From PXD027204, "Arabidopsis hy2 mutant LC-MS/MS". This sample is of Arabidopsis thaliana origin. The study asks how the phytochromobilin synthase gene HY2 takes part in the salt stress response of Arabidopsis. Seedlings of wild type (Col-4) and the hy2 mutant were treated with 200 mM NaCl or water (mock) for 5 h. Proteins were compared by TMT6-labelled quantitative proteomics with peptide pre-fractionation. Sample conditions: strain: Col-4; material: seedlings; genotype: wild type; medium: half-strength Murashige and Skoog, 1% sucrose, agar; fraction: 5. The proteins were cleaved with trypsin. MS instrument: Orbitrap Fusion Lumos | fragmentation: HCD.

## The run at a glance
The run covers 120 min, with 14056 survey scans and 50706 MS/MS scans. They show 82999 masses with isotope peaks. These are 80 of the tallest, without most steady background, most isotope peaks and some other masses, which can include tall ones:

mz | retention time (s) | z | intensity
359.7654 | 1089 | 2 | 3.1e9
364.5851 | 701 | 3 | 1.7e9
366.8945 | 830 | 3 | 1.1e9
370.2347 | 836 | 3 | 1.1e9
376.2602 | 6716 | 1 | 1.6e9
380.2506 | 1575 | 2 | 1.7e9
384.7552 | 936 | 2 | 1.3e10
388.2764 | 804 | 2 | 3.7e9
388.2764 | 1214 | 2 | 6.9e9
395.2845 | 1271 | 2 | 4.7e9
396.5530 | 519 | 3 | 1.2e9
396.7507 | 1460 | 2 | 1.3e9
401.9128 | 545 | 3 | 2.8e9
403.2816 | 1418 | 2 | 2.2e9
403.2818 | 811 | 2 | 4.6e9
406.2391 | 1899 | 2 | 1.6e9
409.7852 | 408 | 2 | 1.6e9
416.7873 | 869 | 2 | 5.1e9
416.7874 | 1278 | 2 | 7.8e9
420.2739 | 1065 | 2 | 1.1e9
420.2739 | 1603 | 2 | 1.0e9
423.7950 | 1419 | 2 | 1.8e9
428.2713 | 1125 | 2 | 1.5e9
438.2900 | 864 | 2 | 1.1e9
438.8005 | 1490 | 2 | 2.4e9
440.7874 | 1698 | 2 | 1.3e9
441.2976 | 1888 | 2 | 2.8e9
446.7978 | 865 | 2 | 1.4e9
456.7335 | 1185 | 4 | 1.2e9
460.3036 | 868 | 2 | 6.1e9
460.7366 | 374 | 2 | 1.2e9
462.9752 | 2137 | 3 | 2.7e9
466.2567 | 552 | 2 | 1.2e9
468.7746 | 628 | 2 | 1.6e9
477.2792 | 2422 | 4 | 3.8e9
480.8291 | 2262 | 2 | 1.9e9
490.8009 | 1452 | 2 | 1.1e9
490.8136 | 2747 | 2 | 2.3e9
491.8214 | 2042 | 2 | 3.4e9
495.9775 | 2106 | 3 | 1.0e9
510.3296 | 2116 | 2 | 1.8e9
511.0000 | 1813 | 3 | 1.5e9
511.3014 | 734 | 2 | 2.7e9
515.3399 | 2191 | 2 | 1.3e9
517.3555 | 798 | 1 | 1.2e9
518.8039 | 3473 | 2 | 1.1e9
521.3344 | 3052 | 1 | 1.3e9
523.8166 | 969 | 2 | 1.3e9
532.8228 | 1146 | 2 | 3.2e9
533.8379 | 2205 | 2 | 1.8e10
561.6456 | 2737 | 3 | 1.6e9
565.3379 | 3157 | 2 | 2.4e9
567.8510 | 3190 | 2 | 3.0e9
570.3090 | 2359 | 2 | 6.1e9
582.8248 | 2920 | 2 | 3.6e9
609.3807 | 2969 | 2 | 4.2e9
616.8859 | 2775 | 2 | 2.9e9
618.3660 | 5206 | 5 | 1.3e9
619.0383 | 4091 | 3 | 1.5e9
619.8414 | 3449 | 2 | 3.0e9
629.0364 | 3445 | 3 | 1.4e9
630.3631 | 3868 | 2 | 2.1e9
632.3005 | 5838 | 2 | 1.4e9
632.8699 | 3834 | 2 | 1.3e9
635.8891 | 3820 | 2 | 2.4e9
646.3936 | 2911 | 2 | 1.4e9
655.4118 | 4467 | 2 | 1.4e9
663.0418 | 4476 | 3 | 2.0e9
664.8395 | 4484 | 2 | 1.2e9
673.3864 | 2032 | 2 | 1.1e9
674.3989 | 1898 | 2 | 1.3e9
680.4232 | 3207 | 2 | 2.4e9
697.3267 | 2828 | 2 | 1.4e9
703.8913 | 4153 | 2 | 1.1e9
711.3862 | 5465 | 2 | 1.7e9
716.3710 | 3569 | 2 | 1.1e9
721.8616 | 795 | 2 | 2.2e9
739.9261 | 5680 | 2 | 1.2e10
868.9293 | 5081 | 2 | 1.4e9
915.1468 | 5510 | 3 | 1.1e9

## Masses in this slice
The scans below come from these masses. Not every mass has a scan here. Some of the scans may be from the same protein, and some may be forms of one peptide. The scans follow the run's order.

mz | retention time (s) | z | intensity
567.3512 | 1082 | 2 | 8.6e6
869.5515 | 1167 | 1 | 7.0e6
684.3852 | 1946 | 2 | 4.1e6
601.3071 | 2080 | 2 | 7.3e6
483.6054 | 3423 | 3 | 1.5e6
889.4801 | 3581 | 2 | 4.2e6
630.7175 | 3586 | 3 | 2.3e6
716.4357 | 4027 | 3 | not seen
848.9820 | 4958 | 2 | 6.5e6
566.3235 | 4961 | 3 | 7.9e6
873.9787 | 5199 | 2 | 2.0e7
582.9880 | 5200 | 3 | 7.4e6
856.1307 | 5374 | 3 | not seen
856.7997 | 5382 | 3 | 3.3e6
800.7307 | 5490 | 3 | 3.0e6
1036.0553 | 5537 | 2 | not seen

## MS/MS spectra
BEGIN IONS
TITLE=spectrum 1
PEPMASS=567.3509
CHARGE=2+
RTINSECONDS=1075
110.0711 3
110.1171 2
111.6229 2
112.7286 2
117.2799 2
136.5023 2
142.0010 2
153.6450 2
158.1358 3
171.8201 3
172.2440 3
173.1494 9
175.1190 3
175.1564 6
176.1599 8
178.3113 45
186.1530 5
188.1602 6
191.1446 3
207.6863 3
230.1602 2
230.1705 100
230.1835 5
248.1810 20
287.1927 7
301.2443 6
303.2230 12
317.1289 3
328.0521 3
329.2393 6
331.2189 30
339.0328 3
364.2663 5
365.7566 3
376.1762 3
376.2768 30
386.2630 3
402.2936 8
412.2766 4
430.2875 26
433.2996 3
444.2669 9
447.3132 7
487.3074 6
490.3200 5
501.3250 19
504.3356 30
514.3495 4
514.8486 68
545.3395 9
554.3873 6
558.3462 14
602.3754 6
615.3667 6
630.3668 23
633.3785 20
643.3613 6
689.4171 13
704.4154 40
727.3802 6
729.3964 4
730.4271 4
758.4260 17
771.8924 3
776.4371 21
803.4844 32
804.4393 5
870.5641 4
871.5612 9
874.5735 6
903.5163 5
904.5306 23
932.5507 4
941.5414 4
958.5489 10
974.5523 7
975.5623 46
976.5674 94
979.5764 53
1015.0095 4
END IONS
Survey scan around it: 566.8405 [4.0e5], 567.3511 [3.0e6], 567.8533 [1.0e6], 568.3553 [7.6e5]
Explained peaks: 376.2768 -> y1, 433.2996 -> y2, 504.3356 -> y3, 633.3785 -> y4, 704.4154 -> y5, 430.2875 -> b2, 501.3250 -> b3, 630.3668 -> b4, 758.4260 -> b6, 487.3074 -> y3-NH3, 615.3667 -> y4-H2O, 412.2766 -> b2-H2O, 402.2936 -> a2, 602.3754 -> a4, 730.4271 -> a6, 558.3462 -> precursor-H2O++, 230.1705 -> intact tag
Peptide call: (+229.16)-SLAEAGK(+229.16), moderate
Likely also present: (+229.16)-VDAQGGK(+229.16), 2+, precursor 566.84. Ions: 444.2669 -> b2, 490.3200 -> y3, 643.3613 -> b4, 689.4171 -> y5, 804.4393 -> y6

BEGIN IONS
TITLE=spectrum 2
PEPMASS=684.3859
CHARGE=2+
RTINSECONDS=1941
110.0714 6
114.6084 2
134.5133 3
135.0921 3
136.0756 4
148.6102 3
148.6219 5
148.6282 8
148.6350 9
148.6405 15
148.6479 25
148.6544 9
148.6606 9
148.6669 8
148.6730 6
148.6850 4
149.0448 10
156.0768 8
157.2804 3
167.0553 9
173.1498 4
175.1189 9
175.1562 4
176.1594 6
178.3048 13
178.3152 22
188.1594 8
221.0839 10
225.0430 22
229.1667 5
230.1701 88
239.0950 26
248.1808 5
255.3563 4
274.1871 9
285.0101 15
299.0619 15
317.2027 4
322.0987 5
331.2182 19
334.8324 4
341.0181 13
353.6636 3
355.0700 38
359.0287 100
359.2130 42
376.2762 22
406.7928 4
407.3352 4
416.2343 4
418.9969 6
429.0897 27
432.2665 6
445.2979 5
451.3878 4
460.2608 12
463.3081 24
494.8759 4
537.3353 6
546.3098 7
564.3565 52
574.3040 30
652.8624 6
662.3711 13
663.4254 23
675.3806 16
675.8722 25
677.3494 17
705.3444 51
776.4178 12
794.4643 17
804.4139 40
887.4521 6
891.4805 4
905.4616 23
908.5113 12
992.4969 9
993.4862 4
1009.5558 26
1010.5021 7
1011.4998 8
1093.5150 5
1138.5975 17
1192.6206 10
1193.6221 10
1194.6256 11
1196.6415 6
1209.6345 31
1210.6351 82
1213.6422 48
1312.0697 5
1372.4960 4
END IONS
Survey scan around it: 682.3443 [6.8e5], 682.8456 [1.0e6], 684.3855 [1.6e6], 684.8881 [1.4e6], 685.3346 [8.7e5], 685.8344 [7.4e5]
Explained peaks: 376.2762 -> y1, 463.3081 -> y2, 564.3565 -> y3, 663.4254 -> y4, 794.4643 -> y5, 908.5113 -> y6, 1009.5558 -> y7, 359.2130 -> b1, 460.2608 -> b2, 574.3040 -> b3, 705.3444 -> b4, 804.4139 -> b5, 905.4616 -> b6, 992.4969 -> b7, 445.2979 -> y2-H2O, 891.4805 -> y6-NH3, 887.4521 -> b6-H2O, 331.2182 -> a1, 432.2665 -> a2, 546.3098 -> a3, 677.3494 -> a4, 776.4178 -> a5, 675.3806 -> precursor-H2O++, 675.8722 -> precursor-NH3++, 230.1701 -> intact tag
Peptide call: (+229.16)-ETNMVTSK(+229.16), very high

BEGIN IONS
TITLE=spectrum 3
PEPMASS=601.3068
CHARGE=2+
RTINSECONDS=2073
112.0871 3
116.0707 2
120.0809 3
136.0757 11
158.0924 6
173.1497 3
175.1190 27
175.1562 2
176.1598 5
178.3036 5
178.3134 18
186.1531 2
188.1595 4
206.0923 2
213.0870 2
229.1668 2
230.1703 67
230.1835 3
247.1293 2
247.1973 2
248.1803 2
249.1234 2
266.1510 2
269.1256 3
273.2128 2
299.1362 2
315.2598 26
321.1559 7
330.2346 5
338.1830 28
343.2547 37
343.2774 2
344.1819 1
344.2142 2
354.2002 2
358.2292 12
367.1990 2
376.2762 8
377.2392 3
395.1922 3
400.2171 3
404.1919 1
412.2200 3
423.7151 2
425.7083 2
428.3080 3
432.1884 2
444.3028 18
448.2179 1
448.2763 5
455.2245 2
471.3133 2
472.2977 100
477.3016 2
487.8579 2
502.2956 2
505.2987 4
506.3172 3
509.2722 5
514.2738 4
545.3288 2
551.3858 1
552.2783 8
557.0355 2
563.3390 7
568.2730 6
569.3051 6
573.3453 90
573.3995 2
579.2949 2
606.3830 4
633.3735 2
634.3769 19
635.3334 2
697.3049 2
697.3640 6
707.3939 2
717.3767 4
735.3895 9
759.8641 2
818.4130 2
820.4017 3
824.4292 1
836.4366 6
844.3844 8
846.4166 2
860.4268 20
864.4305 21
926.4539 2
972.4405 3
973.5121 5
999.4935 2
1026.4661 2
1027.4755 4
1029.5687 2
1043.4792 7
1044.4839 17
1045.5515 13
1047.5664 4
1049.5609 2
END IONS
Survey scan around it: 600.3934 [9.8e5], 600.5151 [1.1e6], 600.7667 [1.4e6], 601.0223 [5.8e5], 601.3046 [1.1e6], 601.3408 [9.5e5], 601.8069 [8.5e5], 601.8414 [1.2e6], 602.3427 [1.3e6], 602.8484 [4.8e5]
Explained peaks: 175.1190 -> y1, 338.1830 -> y2, 568.2730 -> y4, 844.3844 -> y6, 358.2292 -> b1, 505.2987 -> b2, 735.3895 -> b4, 864.4305 -> b5, 158.0924 -> y1-NH3, 321.1559 -> y2-NH3, 717.3767 -> b4-H2O, 846.4166 -> b5-H2O, 330.2346 -> a1, 477.3016 -> a2, 707.3939 -> a4, 836.4366 -> a5, 112.0871 -> R-NH3 immonium, 120.0809 -> F immonium, 136.0757 -> Y immonium, 230.1703 -> intact tag
Peptide call: (+229.16)-QFETEYR, very high
Likely also present: (+229.16)-IYGAPPAER, 2+, precursor 601.84. Ions: 506.3172 -> b2, 563.3390 -> b3, 569.3051 -> y5, 634.3769 -> b4, 697.3640 -> y7, 860.4268 -> y8

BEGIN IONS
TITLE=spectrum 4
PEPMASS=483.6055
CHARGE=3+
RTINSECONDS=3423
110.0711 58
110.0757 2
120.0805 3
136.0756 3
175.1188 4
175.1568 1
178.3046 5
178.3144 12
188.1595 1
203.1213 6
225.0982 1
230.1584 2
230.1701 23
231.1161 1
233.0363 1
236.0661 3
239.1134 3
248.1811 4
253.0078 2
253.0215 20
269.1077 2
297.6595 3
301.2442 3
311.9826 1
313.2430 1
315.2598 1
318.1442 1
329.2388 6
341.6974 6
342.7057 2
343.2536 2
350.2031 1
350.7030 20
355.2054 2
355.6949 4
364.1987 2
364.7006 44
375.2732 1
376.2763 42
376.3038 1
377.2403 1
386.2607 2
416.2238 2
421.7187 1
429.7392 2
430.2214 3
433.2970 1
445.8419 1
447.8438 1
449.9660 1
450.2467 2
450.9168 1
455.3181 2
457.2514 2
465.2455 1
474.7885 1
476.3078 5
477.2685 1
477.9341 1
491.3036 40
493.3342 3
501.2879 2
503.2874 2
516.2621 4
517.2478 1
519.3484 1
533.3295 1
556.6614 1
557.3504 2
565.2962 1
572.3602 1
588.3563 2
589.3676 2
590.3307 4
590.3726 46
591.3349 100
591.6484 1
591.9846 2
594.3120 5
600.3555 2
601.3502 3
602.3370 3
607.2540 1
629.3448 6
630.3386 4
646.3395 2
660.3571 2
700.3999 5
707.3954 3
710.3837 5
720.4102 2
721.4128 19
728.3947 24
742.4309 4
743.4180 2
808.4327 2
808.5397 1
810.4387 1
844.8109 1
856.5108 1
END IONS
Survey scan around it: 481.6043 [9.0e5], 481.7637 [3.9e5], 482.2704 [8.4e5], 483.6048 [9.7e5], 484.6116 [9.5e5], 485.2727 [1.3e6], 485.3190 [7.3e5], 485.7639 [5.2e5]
Explained peaks: 376.2763 -> y1, 491.3036 -> y2, 590.3726 -> y3, 721.4128 -> y4, 429.7392 -> y5++, 329.2388 -> b1, 476.3078 -> b2, 591.3349 -> b3, 728.3947 -> b4, 364.7006 -> b4++, 430.2214 -> b5++, 572.3602 -> y3-H2O, 710.3837 -> b4-H2O, 355.6949 -> b4-H2O++, 301.2442 -> a1, 700.3999 -> a4, 477.9341 -> precursor-NH3+++, 203.1213 -> internal MV-CO, 231.1161 -> internal MV, 269.1077 -> internal HM, 110.0711 -> H immonium, 120.0805 -> F immonium, 230.1701 -> intact tag
Peptide call: (+229.16)-VFDHMVDK(+229.16), very high

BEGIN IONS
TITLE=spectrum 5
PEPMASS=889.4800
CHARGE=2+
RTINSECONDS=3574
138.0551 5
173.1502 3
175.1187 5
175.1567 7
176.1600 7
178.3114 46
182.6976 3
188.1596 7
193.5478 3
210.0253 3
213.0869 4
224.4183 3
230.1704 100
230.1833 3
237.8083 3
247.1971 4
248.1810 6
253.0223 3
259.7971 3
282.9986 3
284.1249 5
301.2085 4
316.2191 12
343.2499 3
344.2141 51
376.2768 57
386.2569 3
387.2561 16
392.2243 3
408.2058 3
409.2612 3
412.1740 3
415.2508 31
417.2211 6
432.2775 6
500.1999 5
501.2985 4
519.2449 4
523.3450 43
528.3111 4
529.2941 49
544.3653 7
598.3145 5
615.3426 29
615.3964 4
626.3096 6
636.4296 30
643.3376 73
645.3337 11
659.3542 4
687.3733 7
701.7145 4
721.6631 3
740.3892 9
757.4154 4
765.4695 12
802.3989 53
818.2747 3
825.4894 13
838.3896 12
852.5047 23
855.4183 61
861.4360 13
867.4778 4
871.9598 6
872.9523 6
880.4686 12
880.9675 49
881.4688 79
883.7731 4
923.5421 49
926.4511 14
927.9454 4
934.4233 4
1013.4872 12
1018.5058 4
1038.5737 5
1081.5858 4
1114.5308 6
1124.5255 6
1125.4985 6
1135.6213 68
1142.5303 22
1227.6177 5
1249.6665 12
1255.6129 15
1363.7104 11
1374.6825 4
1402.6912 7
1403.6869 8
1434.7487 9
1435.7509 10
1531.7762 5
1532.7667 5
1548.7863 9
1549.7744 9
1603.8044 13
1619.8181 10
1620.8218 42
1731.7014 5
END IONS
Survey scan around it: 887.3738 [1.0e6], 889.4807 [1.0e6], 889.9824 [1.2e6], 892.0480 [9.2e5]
Explained peaks: 376.2768 -> y1, 523.3450 -> y2, 636.4296 -> y3, 765.4695 -> y4, 852.5047 -> y5, 923.5421 -> y6, 1038.5737 -> y7, 1135.6213 -> y8, 1249.6665 -> y9, 1363.7104 -> y10, 1434.7487 -> y11, 344.2141 -> b1, 415.2508 -> b2, 529.2941 -> b3, 643.3376 -> b4, 740.3892 -> b5, 855.4183 -> b6, 926.4511 -> b7, 1013.4872 -> b8, 1142.5303 -> b9, 1255.6129 -> b10, 1402.6912 -> b11, 626.3096 -> b4-NH3, 838.3896 -> b6-NH3, 1124.5255 -> b9-H2O, 1125.4985 -> b9-NH3, 316.2191 -> a1, 387.2561 -> a2, 501.2985 -> a3, 615.3426 -> a4, 1114.5308 -> a9, 1227.6177 -> a10, 1374.6825 -> a11, 880.4686 -> precursor-H2O++, 880.9675 -> precursor-NH3++, 213.0869 -> internal PD, 284.1249 -> internal PDA, 500.1999 -> internal PDASE, 230.1704 -> intact tag, 881.4688 -> precursor-NH3++ 13C, 1403.6869 -> b11 13C, 1435.7509 -> y11 13C
Peptide call: (+229.16)-NANNPDASELFK(+229.16), very high

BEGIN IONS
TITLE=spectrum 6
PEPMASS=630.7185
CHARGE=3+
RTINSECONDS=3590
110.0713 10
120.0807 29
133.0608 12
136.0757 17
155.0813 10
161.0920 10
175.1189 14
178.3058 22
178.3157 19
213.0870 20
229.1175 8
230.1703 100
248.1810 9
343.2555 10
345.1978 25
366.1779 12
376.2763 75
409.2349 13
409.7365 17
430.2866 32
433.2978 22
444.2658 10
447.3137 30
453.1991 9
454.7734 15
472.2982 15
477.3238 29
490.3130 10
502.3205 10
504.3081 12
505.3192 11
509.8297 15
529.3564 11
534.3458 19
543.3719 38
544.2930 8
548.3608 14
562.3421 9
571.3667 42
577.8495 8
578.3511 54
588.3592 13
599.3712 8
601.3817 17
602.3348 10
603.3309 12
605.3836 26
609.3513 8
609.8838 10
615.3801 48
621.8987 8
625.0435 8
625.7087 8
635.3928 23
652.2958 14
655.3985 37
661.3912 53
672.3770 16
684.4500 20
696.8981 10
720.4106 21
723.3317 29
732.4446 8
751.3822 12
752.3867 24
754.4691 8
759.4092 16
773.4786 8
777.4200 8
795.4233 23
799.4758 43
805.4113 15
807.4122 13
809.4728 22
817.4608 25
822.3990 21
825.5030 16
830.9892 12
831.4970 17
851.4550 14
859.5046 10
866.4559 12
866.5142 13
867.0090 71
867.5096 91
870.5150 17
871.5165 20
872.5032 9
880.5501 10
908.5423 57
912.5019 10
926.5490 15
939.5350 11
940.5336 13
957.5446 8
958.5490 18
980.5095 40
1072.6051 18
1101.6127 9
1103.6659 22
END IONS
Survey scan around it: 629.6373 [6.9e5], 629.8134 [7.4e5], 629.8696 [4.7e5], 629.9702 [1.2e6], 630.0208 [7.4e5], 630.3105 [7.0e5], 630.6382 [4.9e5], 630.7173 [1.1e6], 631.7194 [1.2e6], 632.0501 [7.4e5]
Explained peaks: 376.2763 -> y1, 661.3912 -> y4, 509.8297 -> y5++, 609.8838 -> y7++, 773.4786 -> y10++, 345.1978 -> b1, 444.2658 -> b2, 672.3770 -> b4, 759.4092 -> b5, 615.3801 -> b7++, 655.3985 -> b8-NH3++, 625.0435 -> precursor-NH3+++, 230.1703 -> intact tag
Peptide call: (+229.16)-DVVESIK(+229.16)PGMK(+229.16), very high
Likely also present: (+229.16)-IEVIDASNPDQTK(+229.16), 3+, precursor 630.02. Ions: 472.2982 -> b2, 477.3238 -> y2, 571.3667 -> b3, 605.3836 -> y3, 684.4500 -> b4, 720.4106 -> y4, 799.4758 -> b5, 817.4608 -> y5, 870.5150 -> b6, 957.5446 -> b7

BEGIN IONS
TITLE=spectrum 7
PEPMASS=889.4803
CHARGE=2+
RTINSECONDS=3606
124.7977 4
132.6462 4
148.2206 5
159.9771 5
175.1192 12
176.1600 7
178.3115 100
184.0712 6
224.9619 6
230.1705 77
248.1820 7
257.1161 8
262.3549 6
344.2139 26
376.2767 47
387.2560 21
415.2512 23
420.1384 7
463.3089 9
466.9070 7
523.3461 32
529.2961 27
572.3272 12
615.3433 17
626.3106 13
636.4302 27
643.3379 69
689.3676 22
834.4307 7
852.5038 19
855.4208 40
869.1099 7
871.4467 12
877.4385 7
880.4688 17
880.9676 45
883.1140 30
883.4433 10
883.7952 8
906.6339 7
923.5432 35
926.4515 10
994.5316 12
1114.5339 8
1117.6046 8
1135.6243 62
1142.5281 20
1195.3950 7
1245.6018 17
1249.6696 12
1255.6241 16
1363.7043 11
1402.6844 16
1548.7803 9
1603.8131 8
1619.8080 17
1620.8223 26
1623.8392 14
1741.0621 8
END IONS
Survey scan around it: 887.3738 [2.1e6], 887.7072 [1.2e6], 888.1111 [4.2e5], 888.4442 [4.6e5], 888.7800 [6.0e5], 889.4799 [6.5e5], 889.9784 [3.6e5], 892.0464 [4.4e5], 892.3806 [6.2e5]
Same precursor as scan 5. Recurring here: that scan's y1, y2, y3, y5, y6, y8, y9 and y10.
Explained peaks: 376.2767 -> y1, 523.3461 -> y2, 636.4302 -> y3, 852.5038 -> y5, 923.5432 -> y6, 1135.6243 -> y8, 1249.6696 -> y9, 1363.7043 -> y10, 344.2139 -> b1, 415.2512 -> b2, 529.2961 -> b3, 643.3379 -> b4, 855.4208 -> b6, 926.4515 -> b7, 1142.5281 -> b9, 1255.6241 -> b10, 1402.6844 -> b11, 1117.6046 -> y8-H2O, 626.3106 -> b4-NH3, 387.2560 -> a2, 615.3433 -> a4, 1114.5339 -> a9, 880.4688 -> precursor-H2O++, 880.9676 -> precursor-NH3++, 230.1705 -> intact tag
Peptide call: (+229.16)-NANNPDASELFK(+229.16), very high

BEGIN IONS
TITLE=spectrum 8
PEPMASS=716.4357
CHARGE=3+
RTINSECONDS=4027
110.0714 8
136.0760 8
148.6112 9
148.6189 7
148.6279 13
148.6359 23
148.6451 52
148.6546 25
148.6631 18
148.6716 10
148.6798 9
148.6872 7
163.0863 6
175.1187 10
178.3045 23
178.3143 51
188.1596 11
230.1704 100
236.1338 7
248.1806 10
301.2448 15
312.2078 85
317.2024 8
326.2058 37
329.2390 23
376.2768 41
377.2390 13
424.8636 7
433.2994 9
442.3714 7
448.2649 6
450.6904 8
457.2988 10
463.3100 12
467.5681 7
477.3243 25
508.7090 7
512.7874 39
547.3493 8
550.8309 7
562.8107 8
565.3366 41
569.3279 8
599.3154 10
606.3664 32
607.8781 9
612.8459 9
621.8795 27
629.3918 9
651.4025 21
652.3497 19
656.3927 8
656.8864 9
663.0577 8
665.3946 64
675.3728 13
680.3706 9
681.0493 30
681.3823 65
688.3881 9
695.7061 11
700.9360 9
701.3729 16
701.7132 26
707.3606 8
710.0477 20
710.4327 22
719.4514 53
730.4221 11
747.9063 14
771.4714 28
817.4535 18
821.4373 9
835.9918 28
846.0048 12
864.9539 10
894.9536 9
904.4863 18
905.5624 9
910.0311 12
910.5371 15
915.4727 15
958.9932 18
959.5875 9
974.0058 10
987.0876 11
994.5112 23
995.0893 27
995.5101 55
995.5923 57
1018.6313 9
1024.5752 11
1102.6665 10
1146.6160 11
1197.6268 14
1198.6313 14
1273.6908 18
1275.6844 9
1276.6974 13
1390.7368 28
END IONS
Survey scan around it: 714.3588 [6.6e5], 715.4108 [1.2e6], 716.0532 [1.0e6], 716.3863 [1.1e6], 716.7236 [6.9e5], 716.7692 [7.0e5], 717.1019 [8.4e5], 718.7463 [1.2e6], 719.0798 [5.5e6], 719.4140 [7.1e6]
Explained peaks: 376.2768 -> y1, 477.3243 -> y2, 606.3664 -> y3, 719.4514 -> y4, 1018.6313 -> y7, 846.0048 -> y11++, 910.0311 -> y12++, 329.2390 -> b1, 457.2988 -> b2, 565.3366 -> b6++, 621.8795 -> b7++, 665.3946 -> b8++, 771.4714 -> b10++, 835.9918 -> b11++, 656.3927 -> b8-H2O++, 656.8864 -> b8-NH3++, 301.2448 -> a1, 710.4327 -> precursor-H2O+++, 230.1704 -> intact tag, 910.5371 -> y12++ 13C
Peptide call: (+229.16)-VQK(+229.16)GEELSVIETK(+229.16), very high

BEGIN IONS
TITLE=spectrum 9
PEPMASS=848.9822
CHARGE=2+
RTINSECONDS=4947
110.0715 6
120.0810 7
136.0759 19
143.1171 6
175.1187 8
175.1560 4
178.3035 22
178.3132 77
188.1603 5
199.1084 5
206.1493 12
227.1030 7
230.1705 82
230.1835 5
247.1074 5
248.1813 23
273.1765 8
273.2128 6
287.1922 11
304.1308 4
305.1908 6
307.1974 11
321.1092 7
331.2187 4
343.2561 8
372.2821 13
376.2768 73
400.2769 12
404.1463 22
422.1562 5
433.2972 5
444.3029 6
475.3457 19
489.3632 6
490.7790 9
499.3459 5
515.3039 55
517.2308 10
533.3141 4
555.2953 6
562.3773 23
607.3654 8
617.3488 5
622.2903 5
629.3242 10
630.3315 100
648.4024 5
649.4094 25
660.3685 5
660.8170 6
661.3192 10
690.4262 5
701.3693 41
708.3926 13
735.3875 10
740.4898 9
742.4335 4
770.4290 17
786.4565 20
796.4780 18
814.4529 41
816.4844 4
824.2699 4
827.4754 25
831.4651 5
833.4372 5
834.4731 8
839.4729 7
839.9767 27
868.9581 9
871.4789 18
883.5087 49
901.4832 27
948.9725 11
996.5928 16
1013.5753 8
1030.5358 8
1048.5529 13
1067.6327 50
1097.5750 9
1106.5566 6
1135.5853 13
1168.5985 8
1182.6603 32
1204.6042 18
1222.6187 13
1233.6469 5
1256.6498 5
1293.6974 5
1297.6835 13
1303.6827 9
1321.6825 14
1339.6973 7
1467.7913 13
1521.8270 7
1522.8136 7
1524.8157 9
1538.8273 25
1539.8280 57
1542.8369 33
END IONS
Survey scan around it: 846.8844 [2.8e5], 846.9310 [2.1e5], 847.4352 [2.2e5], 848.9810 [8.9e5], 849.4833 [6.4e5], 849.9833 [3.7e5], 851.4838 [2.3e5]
Explained peaks: 376.2768 -> y1, 475.3457 -> y2, 562.3773 -> y3, 649.4094 -> y4, 796.4780 -> y5, 883.5087 -> y6, 996.5928 -> y7, 1067.6327 -> y8, 1182.6603 -> y9, 1297.6835 -> y10, 287.1922 -> b1, 400.2769 -> b2, 515.3039 -> b3, 630.3315 -> b4, 701.3693 -> b5, 814.4529 -> b6, 901.4832 -> b7, 1048.5529 -> b8, 1135.5853 -> b9, 1222.6187 -> b10, 1321.6825 -> b11, 1030.5358 -> b8-H2O, 1204.6042 -> b10-H2O, 1303.6827 -> b11-H2O, 372.2821 -> a2, 786.4565 -> a6, 1293.6974 -> a11, 839.9767 -> precursor-H2O++, 120.0810 -> F immonium, 230.1705 -> intact tag
Peptide call: (+229.16)-GLDDAISFSSVK(+229.16), very high

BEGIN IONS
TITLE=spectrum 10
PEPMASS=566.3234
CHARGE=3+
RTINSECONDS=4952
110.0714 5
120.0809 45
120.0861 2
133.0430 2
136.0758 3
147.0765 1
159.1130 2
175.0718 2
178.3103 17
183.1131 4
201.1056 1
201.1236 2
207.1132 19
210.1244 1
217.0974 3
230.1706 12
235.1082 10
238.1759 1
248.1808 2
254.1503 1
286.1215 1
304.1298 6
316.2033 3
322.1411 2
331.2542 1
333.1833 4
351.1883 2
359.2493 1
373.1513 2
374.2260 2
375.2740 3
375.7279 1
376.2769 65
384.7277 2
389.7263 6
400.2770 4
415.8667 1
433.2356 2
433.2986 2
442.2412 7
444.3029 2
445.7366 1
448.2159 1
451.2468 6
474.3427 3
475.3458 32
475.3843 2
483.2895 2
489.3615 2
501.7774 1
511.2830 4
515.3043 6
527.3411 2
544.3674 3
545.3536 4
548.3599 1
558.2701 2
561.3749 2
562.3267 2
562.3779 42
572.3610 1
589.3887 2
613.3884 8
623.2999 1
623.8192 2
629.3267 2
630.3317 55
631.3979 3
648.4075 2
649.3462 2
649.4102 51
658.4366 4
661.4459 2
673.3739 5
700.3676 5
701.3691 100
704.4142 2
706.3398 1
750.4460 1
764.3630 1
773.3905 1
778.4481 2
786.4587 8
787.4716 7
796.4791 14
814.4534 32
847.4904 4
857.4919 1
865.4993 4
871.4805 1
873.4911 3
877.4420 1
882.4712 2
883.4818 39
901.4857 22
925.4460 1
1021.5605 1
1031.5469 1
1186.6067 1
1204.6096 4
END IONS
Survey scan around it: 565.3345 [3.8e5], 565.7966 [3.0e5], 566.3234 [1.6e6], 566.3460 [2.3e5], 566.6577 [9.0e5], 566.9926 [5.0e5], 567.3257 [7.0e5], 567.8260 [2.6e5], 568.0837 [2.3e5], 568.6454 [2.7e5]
Same neutral mass as scan 9, at another charge and at about the same time. The peaks in common include scan 9's b5, b6, b7, y1, y2, y3, y4 and y5.
Explained peaks: 376.2769 -> y1, 475.3458 -> y2, 238.1759 -> y2++, 562.3779 -> y3, 649.4102 -> y4, 796.4791 -> y5, 649.3462 -> y10++, 433.2356 -> y10+++, 400.2770 -> b2, 515.3043 -> b3, 630.3317 -> b4, 701.3691 -> b5, 814.4534 -> b6, 901.4857 -> b7, 359.2493 -> y1-NH3, 544.3674 -> y3-H2O, 545.3536 -> y3-NH3, 631.3979 -> y4-H2O, 316.2033 -> y4-H2O++, 865.4993 -> y6-H2O, 883.4818 -> b7-H2O, 1204.6096 -> b10-H2O, 673.3739 -> a5, 786.4587 -> a6, 873.4911 -> a7, 147.0765 -> internal SS-CO, 175.0718 -> internal SS, 183.1131 -> internal IS-H2O, 201.1236 -> internal IS, 207.1132 -> internal SF-CO, 217.0974 -> internal SF-H2O, 235.1082 -> internal SF, 304.1298 -> internal SFS-H2O, 322.1411 -> internal SFS, 120.0809 -> F immonium, 230.1706 -> intact tag
Peptide call: (+229.16)-GLDDAISFSSVK(+229.16), very high

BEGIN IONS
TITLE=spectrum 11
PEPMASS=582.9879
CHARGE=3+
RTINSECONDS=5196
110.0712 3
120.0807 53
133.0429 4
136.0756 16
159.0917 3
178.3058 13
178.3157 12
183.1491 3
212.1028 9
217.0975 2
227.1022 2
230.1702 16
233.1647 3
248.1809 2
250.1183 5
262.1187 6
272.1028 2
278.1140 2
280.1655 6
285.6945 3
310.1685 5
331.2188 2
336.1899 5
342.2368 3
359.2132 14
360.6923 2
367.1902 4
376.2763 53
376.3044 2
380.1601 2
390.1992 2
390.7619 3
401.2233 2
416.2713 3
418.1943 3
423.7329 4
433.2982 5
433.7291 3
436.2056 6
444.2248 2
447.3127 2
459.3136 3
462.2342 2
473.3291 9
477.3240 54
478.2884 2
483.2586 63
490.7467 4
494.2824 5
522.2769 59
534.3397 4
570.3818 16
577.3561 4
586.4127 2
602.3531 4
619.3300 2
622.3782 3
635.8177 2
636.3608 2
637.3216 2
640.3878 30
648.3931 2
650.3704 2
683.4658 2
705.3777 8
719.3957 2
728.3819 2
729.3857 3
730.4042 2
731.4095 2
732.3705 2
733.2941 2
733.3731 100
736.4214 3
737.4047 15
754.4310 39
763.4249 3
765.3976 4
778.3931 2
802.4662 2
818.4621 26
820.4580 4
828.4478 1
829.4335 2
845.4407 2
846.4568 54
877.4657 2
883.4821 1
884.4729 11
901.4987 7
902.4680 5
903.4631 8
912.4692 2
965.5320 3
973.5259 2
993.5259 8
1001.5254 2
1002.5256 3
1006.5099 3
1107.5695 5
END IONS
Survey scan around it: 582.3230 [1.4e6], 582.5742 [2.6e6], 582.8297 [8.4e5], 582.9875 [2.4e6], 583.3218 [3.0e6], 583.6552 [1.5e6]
Explained peaks: 376.2763 -> y1, 477.3240 -> y2, 640.3878 -> y3, 754.4310 -> y4, 901.4987 -> y5, 359.2132 -> b1, 522.2769 -> b2, 619.3300 -> b3, 733.3731 -> b4, 846.4568 -> b5, 993.5259 -> b6, 1107.5695 -> b7, 459.3136 -> y2-H2O, 622.3782 -> y3-H2O, 736.4214 -> y4-H2O, 737.4047 -> y4-NH3, 883.4821 -> y5-H2O, 884.4729 -> y5-NH3, 828.4478 -> b5-H2O, 829.4335 -> b5-NH3, 331.2188 -> a1, 494.2824 -> a2, 705.3777 -> a4, 818.4621 -> a5, 965.5320 -> a6, 212.1028 -> internal PN, 250.1183 -> internal NY-CO, 262.1187 -> internal FN, 278.1140 -> internal NY, 120.0807 -> F immonium, 136.0756 -> Y immonium, 230.1702 -> intact tag
Peptide call: (+229.16)-EYPNLFNYTK(+229.16), very high
Likely also present: (+229.16)-VSWQDGVLGTNC(+57.02)PIPPK(+229.16), 4+, precursor 582.32. Ions: 416.2713 -> b2, 473.3291 -> y2, 570.3818 -> y3, 602.3531 -> b3, 683.4658 -> y4, 845.4407 -> b5, 1001.5254 -> b7

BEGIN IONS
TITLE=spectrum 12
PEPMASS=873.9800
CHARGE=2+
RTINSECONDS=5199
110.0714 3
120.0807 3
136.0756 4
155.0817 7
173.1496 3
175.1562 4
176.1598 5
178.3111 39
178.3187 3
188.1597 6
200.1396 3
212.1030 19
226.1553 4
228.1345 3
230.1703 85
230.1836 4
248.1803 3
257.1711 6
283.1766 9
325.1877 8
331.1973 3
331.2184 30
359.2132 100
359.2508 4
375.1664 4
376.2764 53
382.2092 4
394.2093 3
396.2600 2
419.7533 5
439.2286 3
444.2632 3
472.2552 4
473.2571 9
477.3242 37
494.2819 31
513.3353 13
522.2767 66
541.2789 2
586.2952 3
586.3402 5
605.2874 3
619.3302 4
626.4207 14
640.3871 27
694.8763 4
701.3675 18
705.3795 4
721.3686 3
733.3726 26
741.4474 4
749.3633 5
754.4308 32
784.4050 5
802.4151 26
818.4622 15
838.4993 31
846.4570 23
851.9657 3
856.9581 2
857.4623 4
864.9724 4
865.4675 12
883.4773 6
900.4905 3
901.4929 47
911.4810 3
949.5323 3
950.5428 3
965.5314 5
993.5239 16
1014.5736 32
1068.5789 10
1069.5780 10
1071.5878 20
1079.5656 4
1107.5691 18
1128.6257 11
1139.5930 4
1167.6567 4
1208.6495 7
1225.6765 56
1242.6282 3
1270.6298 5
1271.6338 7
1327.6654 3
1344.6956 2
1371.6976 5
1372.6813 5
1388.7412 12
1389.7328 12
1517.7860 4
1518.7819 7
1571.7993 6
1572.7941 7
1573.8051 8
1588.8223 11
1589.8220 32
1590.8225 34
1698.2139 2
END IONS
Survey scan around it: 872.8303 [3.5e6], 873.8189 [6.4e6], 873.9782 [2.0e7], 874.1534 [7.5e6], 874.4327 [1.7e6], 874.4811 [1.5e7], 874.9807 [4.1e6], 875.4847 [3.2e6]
The same neutral mass as scan 11, at another charge and at about the same time. The peaks in common include that scan's b5, b6, b7, y1, y2, y3, y4 and y5.
Explained peaks: 376.2764 -> y1, 477.3242 -> y2, 640.3871 -> y3, 754.4308 -> y4, 901.4929 -> y5, 1014.5736 -> y6, 1128.6257 -> y7, 1225.6765 -> y8, 1388.7412 -> y9, 694.8763 -> y9++, 359.2132 -> b1, 522.2767 -> b2, 619.3302 -> b3, 733.3726 -> b4, 846.4570 -> b5, 993.5239 -> b6, 1107.5691 -> b7, 1270.6298 -> b8, 359.2508 -> y1-NH3, 1208.6495 -> y8-NH3, 331.2184 -> a1, 494.2819 -> a2, 705.3795 -> a4, 818.4622 -> a5, 965.5314 -> a6, 864.9724 -> precursor-H2O++, 865.4675 -> precursor-NH3++, 200.1396 -> internal NL-CO, 212.1030 -> internal PN, 228.1345 -> internal NL, 325.1877 -> internal PNL, 375.1664 -> internal YPN, 472.2552 -> internal PNLF, 586.2952 -> internal PNLFN, 749.3633 -> internal PNLFNY, 120.0807 -> F immonium, 136.0756 -> Y immonium, 230.1703 -> intact tag, 1271.6338 -> b8 13C, 1389.7328 -> y9 13C
Peptide call: (+229.16)-EYPNLFNYTK(+229.16), very high
Likely also present: (+229.16)-NELDTVLGPGVQVTEPDLHK(+229.16), 3+, precursor 873.82. Ions: 473.2571 -> b2, 513.3353 -> y2, 586.3402 -> b3, 626.4207 -> y3, 701.3675 -> b4, 741.4474 -> y4, 802.4151 -> b5, 838.4993 -> y5, 1071.5878 -> b8, 1167.6567 -> y8

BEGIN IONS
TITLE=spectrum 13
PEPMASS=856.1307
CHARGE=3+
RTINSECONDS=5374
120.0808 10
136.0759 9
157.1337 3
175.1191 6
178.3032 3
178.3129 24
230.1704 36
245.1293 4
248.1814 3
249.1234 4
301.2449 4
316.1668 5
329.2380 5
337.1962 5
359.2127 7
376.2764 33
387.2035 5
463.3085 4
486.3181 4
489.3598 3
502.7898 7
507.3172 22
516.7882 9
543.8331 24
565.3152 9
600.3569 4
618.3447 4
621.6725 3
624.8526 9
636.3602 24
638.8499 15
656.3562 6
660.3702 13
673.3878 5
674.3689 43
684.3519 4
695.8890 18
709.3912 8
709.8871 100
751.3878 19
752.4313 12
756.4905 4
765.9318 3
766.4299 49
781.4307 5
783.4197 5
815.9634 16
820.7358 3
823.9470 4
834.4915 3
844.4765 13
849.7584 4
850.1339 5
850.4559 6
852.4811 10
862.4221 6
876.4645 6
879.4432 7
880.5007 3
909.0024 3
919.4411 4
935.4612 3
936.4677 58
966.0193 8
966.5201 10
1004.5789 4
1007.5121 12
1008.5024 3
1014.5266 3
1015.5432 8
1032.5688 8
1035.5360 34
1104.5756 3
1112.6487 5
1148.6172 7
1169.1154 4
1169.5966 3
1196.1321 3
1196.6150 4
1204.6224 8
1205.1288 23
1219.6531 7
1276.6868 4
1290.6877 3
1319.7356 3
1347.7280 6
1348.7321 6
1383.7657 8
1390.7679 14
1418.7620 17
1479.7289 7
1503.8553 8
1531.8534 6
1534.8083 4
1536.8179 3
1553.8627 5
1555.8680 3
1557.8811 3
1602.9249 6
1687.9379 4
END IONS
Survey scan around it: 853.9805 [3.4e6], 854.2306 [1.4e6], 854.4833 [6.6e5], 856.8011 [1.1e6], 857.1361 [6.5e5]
Explained peaks: 376.2764 -> y1, 507.3172 -> y2, 636.3602 -> y3, 751.3878 -> y4, 879.4432 -> y5, 936.4677 -> y6, 1035.5360 -> y7, 1148.6172 -> y8, 1219.6531 -> y9, 1290.6877 -> y10, 1534.8083 -> y12, 359.2127 -> b1, 673.3878 -> b4, 337.1962 -> b4++, 1032.5688 -> b7, 516.7882 -> b7++, 565.3152 -> b8++, 1276.6868 -> b9, 638.8499 -> b9++, 1347.7280 -> b10, 674.3689 -> b10++, 1418.7620 -> b11, 709.8871 -> b11++, 1531.8534 -> b12, 766.4299 -> b12++, 815.9634 -> b13++, 1687.9379 -> b14, 844.4765 -> b14++, 966.0193 -> b16++, 618.3447 -> y3-H2O, 862.4221 -> y5-NH3, 919.4411 -> y6-NH3, 656.3562 -> b4-NH3, 752.4313 -> b5-H2O, 852.4811 -> b6-NH3, 1015.5432 -> b7-NH3, 1004.5789 -> a7, 1319.7356 -> a10, 1390.7679 -> a11, 1503.8553 -> a12, 850.1339 -> precursor-H2O+++, 850.4559 -> precursor-NH3+++, 245.1293 -> internal PF, 316.1668 -> internal PFA, 387.2035 -> internal PFAA, 120.0808 -> F immonium, 136.0759 -> Y immonium, 230.1704 -> intact tag, 966.5201 -> b16++ 13C, 1348.7321 -> b10 13C
Peptide call: (+229.16)-ESARPVYPFAAIVGQDEMK(+229.16), very high

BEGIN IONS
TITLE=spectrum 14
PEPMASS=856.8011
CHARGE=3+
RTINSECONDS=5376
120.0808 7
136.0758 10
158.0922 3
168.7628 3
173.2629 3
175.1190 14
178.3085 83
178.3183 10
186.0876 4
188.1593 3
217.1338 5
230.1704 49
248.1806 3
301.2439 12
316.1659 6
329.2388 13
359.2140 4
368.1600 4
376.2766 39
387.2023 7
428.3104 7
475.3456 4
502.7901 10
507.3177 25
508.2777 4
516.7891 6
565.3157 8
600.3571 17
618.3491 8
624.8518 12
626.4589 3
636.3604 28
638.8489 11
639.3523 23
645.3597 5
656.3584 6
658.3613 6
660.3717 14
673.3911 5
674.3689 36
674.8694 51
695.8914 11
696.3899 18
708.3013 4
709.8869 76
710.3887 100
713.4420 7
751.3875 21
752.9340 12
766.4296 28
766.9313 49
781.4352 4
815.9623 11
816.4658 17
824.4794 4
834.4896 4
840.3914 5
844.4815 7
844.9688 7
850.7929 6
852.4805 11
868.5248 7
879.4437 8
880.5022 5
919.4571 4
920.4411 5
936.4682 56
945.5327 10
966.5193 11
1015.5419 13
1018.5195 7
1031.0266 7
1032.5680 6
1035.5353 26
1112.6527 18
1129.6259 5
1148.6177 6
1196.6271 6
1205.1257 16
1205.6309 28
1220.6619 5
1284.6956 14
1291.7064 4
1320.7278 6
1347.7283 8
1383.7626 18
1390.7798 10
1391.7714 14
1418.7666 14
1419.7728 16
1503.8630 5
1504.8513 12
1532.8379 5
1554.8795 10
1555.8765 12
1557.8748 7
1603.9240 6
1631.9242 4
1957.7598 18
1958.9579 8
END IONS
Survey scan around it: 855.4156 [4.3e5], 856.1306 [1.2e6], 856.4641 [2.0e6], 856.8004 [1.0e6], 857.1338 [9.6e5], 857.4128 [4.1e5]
Explained peaks: 376.2766 -> y1, 507.3177 -> y2, 636.3604 -> y3, 751.3875 -> y4, 879.4437 -> y5, 936.4682 -> y6, 1035.5353 -> y7, 1148.6177 -> y8, 359.2140 -> b1, 673.3911 -> b4, 1032.5680 -> b7, 516.7891 -> b7++, 1129.6259 -> b8, 565.3157 -> b8++, 638.8489 -> b9++, 1347.7283 -> b10, 674.3689 -> b10++, 1418.7666 -> b11, 709.8869 -> b11++, 766.4296 -> b12++, 815.9623 -> b13++, 844.4815 -> b14++, 618.3491 -> y3-H2O, 1018.5195 -> y7-NH3, 656.3584 -> b4-NH3, 852.4805 -> b6-NH3, 1015.5419 -> b7-NH3, 508.2777 -> b7-NH3++, 1390.7798 -> a11, 158.0922 -> internal GQ-CO, 186.0876 -> internal GQ, 316.1659 -> internal PFA, 387.2023 -> internal PFAA, 120.0808 -> F immonium, 136.0758 -> Y immonium, 230.1704 -> intact tag, 639.3523 -> b9++ 13C, 674.8694 -> b10++ 13C, 710.3887 -> b11++ 13C, 766.9313 -> b12++ 13C, 816.4658 -> b13++ 13C, 1391.7714 -> a11 13C, 1419.7728 -> b11 13C
Peptide call: (+229.16)-ESARPVYPFAAIVGQDEMK(+229.16) as its M+2 isotope, very high

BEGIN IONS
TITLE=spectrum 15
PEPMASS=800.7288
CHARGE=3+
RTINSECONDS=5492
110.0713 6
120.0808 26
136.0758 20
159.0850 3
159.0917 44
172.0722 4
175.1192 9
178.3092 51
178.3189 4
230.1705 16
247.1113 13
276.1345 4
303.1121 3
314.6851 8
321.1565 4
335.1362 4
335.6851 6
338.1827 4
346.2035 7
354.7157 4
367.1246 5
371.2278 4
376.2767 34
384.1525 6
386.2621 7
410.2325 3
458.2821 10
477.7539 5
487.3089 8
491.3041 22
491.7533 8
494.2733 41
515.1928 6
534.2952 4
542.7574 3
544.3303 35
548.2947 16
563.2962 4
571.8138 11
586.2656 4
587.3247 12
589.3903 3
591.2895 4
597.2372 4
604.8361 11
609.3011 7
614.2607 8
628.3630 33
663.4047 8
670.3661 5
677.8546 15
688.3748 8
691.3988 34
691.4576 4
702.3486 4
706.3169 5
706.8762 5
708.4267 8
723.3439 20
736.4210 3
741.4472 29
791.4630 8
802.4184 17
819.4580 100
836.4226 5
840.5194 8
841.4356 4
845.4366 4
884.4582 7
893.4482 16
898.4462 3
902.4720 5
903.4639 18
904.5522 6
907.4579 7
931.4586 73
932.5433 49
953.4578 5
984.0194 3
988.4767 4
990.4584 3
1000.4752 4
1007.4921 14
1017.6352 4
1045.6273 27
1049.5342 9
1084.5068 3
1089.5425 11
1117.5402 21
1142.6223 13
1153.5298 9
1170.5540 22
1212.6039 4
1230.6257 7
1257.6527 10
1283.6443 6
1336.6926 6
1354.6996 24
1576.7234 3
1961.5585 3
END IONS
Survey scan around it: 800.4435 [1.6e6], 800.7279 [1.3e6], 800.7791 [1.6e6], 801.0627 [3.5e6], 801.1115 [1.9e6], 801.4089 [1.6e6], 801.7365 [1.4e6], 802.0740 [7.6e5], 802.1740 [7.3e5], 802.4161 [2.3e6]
Explained peaks: 175.1192 -> y1, 338.1827 -> y2, 494.2733 -> y4, 609.3011 -> y5, 723.3439 -> y6, 836.4226 -> y7, 893.4482 -> y8, 1007.4921 -> y9, 1170.5540 -> y10, 1283.6443 -> y11, 458.2821 -> b2, 587.3247 -> b3, 688.3748 -> b4, 802.4184 -> b5, 931.4586 -> b6, 1117.5402 -> b7, 1230.6257 -> b8, 321.1565 -> y2-NH3, 706.3169 -> y6-NH3, 990.4584 -> y9-NH3, 1153.5298 -> y10-NH3, 670.3661 -> b4-H2O, 1212.6039 -> b8-H2O, 903.4639 -> a6, 1089.5425 -> a7, 335.1362 -> internal YNG, 136.0758 -> Y immonium, 159.0917 -> W immonium, 230.1705 -> intact tag
Peptide call: (+229.16)-IDETNEWIYNGINN(+0.98)GVYR, very high

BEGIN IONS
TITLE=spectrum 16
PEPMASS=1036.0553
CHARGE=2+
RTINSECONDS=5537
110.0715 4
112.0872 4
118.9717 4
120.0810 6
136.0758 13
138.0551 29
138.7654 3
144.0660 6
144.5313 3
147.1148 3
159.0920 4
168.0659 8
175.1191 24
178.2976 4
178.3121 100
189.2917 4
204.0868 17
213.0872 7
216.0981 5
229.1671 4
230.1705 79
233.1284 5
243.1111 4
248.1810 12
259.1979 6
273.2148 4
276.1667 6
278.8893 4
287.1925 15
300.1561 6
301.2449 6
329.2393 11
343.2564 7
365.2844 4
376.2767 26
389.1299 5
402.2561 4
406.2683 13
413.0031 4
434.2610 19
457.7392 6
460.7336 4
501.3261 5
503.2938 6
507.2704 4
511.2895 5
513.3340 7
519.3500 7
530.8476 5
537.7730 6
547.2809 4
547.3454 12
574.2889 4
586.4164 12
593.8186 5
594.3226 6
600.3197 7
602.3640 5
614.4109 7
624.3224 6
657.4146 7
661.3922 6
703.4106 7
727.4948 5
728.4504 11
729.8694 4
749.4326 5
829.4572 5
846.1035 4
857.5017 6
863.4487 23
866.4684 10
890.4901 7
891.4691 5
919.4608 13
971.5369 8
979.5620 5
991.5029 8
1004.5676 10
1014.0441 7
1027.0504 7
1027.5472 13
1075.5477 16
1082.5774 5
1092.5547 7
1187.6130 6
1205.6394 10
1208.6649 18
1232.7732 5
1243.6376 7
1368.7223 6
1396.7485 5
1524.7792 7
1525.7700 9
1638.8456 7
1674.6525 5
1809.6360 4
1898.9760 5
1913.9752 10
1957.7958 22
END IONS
Explained peaks: 175.1191 -> y1, 276.1667 -> y2, 602.3640 -> y5, 703.4106 -> y6, 866.4684 -> y7, 979.5620 -> y8, 1208.6649 -> y10, 1524.7792 -> y13, 287.1925 -> b1, 434.2610 -> b2, 547.3454 -> b3, 661.3922 -> b4, 863.4487 -> b6, 991.5029 -> b7, 1092.5547 -> b8, 1205.6394 -> b9, 259.1979 -> a1, 406.2683 -> a2, 519.3500 -> a3, 1027.0504 -> precursor-H2O++, 1027.5472 -> precursor-NH3++, 112.0872 -> R-NH3 immonium, 120.0810 -> F immonium, 136.0758 -> Y immonium, 230.1705 -> intact tag, 1525.7700 -> y13 13C
Peptide call: (+229.16)-GFLNSDQTLYTNLVTR, very high

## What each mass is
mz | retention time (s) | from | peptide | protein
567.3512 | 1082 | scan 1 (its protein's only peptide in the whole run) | (+229.16)-SLAEAGK(+229.16) (uncertain) | Uncharacterized protein (F4KBY8), if the peptide is right (rests on one peptide)
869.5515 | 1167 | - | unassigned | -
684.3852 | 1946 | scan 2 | (+229.16)-ETNMVTSK(+229.16) | PCMP-H66
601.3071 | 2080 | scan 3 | (+229.16)-QFETEYR | ATJ15
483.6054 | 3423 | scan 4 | (+229.16)-VFDHMVDK(+229.16) | PCMP-H66
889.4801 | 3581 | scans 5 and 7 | (+229.16)-NANNPDASELFK(+229.16) | ATJ15
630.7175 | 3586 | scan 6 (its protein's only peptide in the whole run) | (+229.16)-DVVESIK(+229.16)PGMK(+229.16) | Protein BONZAI 1 (A0A5S9YGD6) (rests on one peptide)
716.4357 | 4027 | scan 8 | (+229.16)-VQK(+229.16)GEELSVIETK(+229.16) | CHLI2
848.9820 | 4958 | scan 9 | (+229.16)-GLDDAISFSSVK(+229.16) | hypothetical protein (A0A7G2EZL9)
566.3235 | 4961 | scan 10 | (+229.16)-GLDDAISFSSVK(+229.16) | hypothetical protein (A0A7G2EZL9)
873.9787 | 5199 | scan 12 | (+229.16)-EYPNLFNYTK(+229.16) | hypothetical protein (A0A7G2EZL9)
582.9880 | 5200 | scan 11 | (+229.16)-EYPNLFNYTK(+229.16) | hypothetical protein (A0A7G2EZL9)
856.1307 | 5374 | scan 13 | (+229.16)-ESARPVYPFAAIVGQDEMK(+229.16) | CHLI2
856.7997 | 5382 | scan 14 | (+229.16)-ESARPVYPFAAIVGQDEMK(+229.16) as its M+2 isotope | CHLI2
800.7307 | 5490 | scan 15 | (+229.16)-IDETNEWIYNGINN(+0.98)GVYR | hypothetical protein (A0A7G2EZL9)
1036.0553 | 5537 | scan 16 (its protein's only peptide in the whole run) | (+229.16)-GFLNSDQTLYTNLVTR | PER17 (rests on one peptide)

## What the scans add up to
- Scans 2 and 4: 2 peptides of Pentatricopeptide repeat-containing protein At2g15690, mitochondrial (PCMP-H66, Q9ZQE5). These scans cover residues 293-300 and 454-461 of its 579 residues.
- Scans 3, 5 and 7: 2 peptides of Chaperone protein dnaJ 15 (ATJ15, Q9ZSY2). These scans cover residues 49-60 and 310-316 of its 410 residues.
- Scans 8, 13 and 14: 2 peptides of Magnesium-chelatase subunit ChlI-2, chloroplastic (CHLI2, Q5XF33). These scans cover residues 76-94 and 159-171 of its 418 residues.
- Scans 9, 10, 11, 12 and 15: 3 peptides of hypothetical protein (AT9943_LOCUS16128, A0A7G2EZL9). These scans cover residues 1436-1447, 1549-1566 and 1636-1645 of its 1761 residues.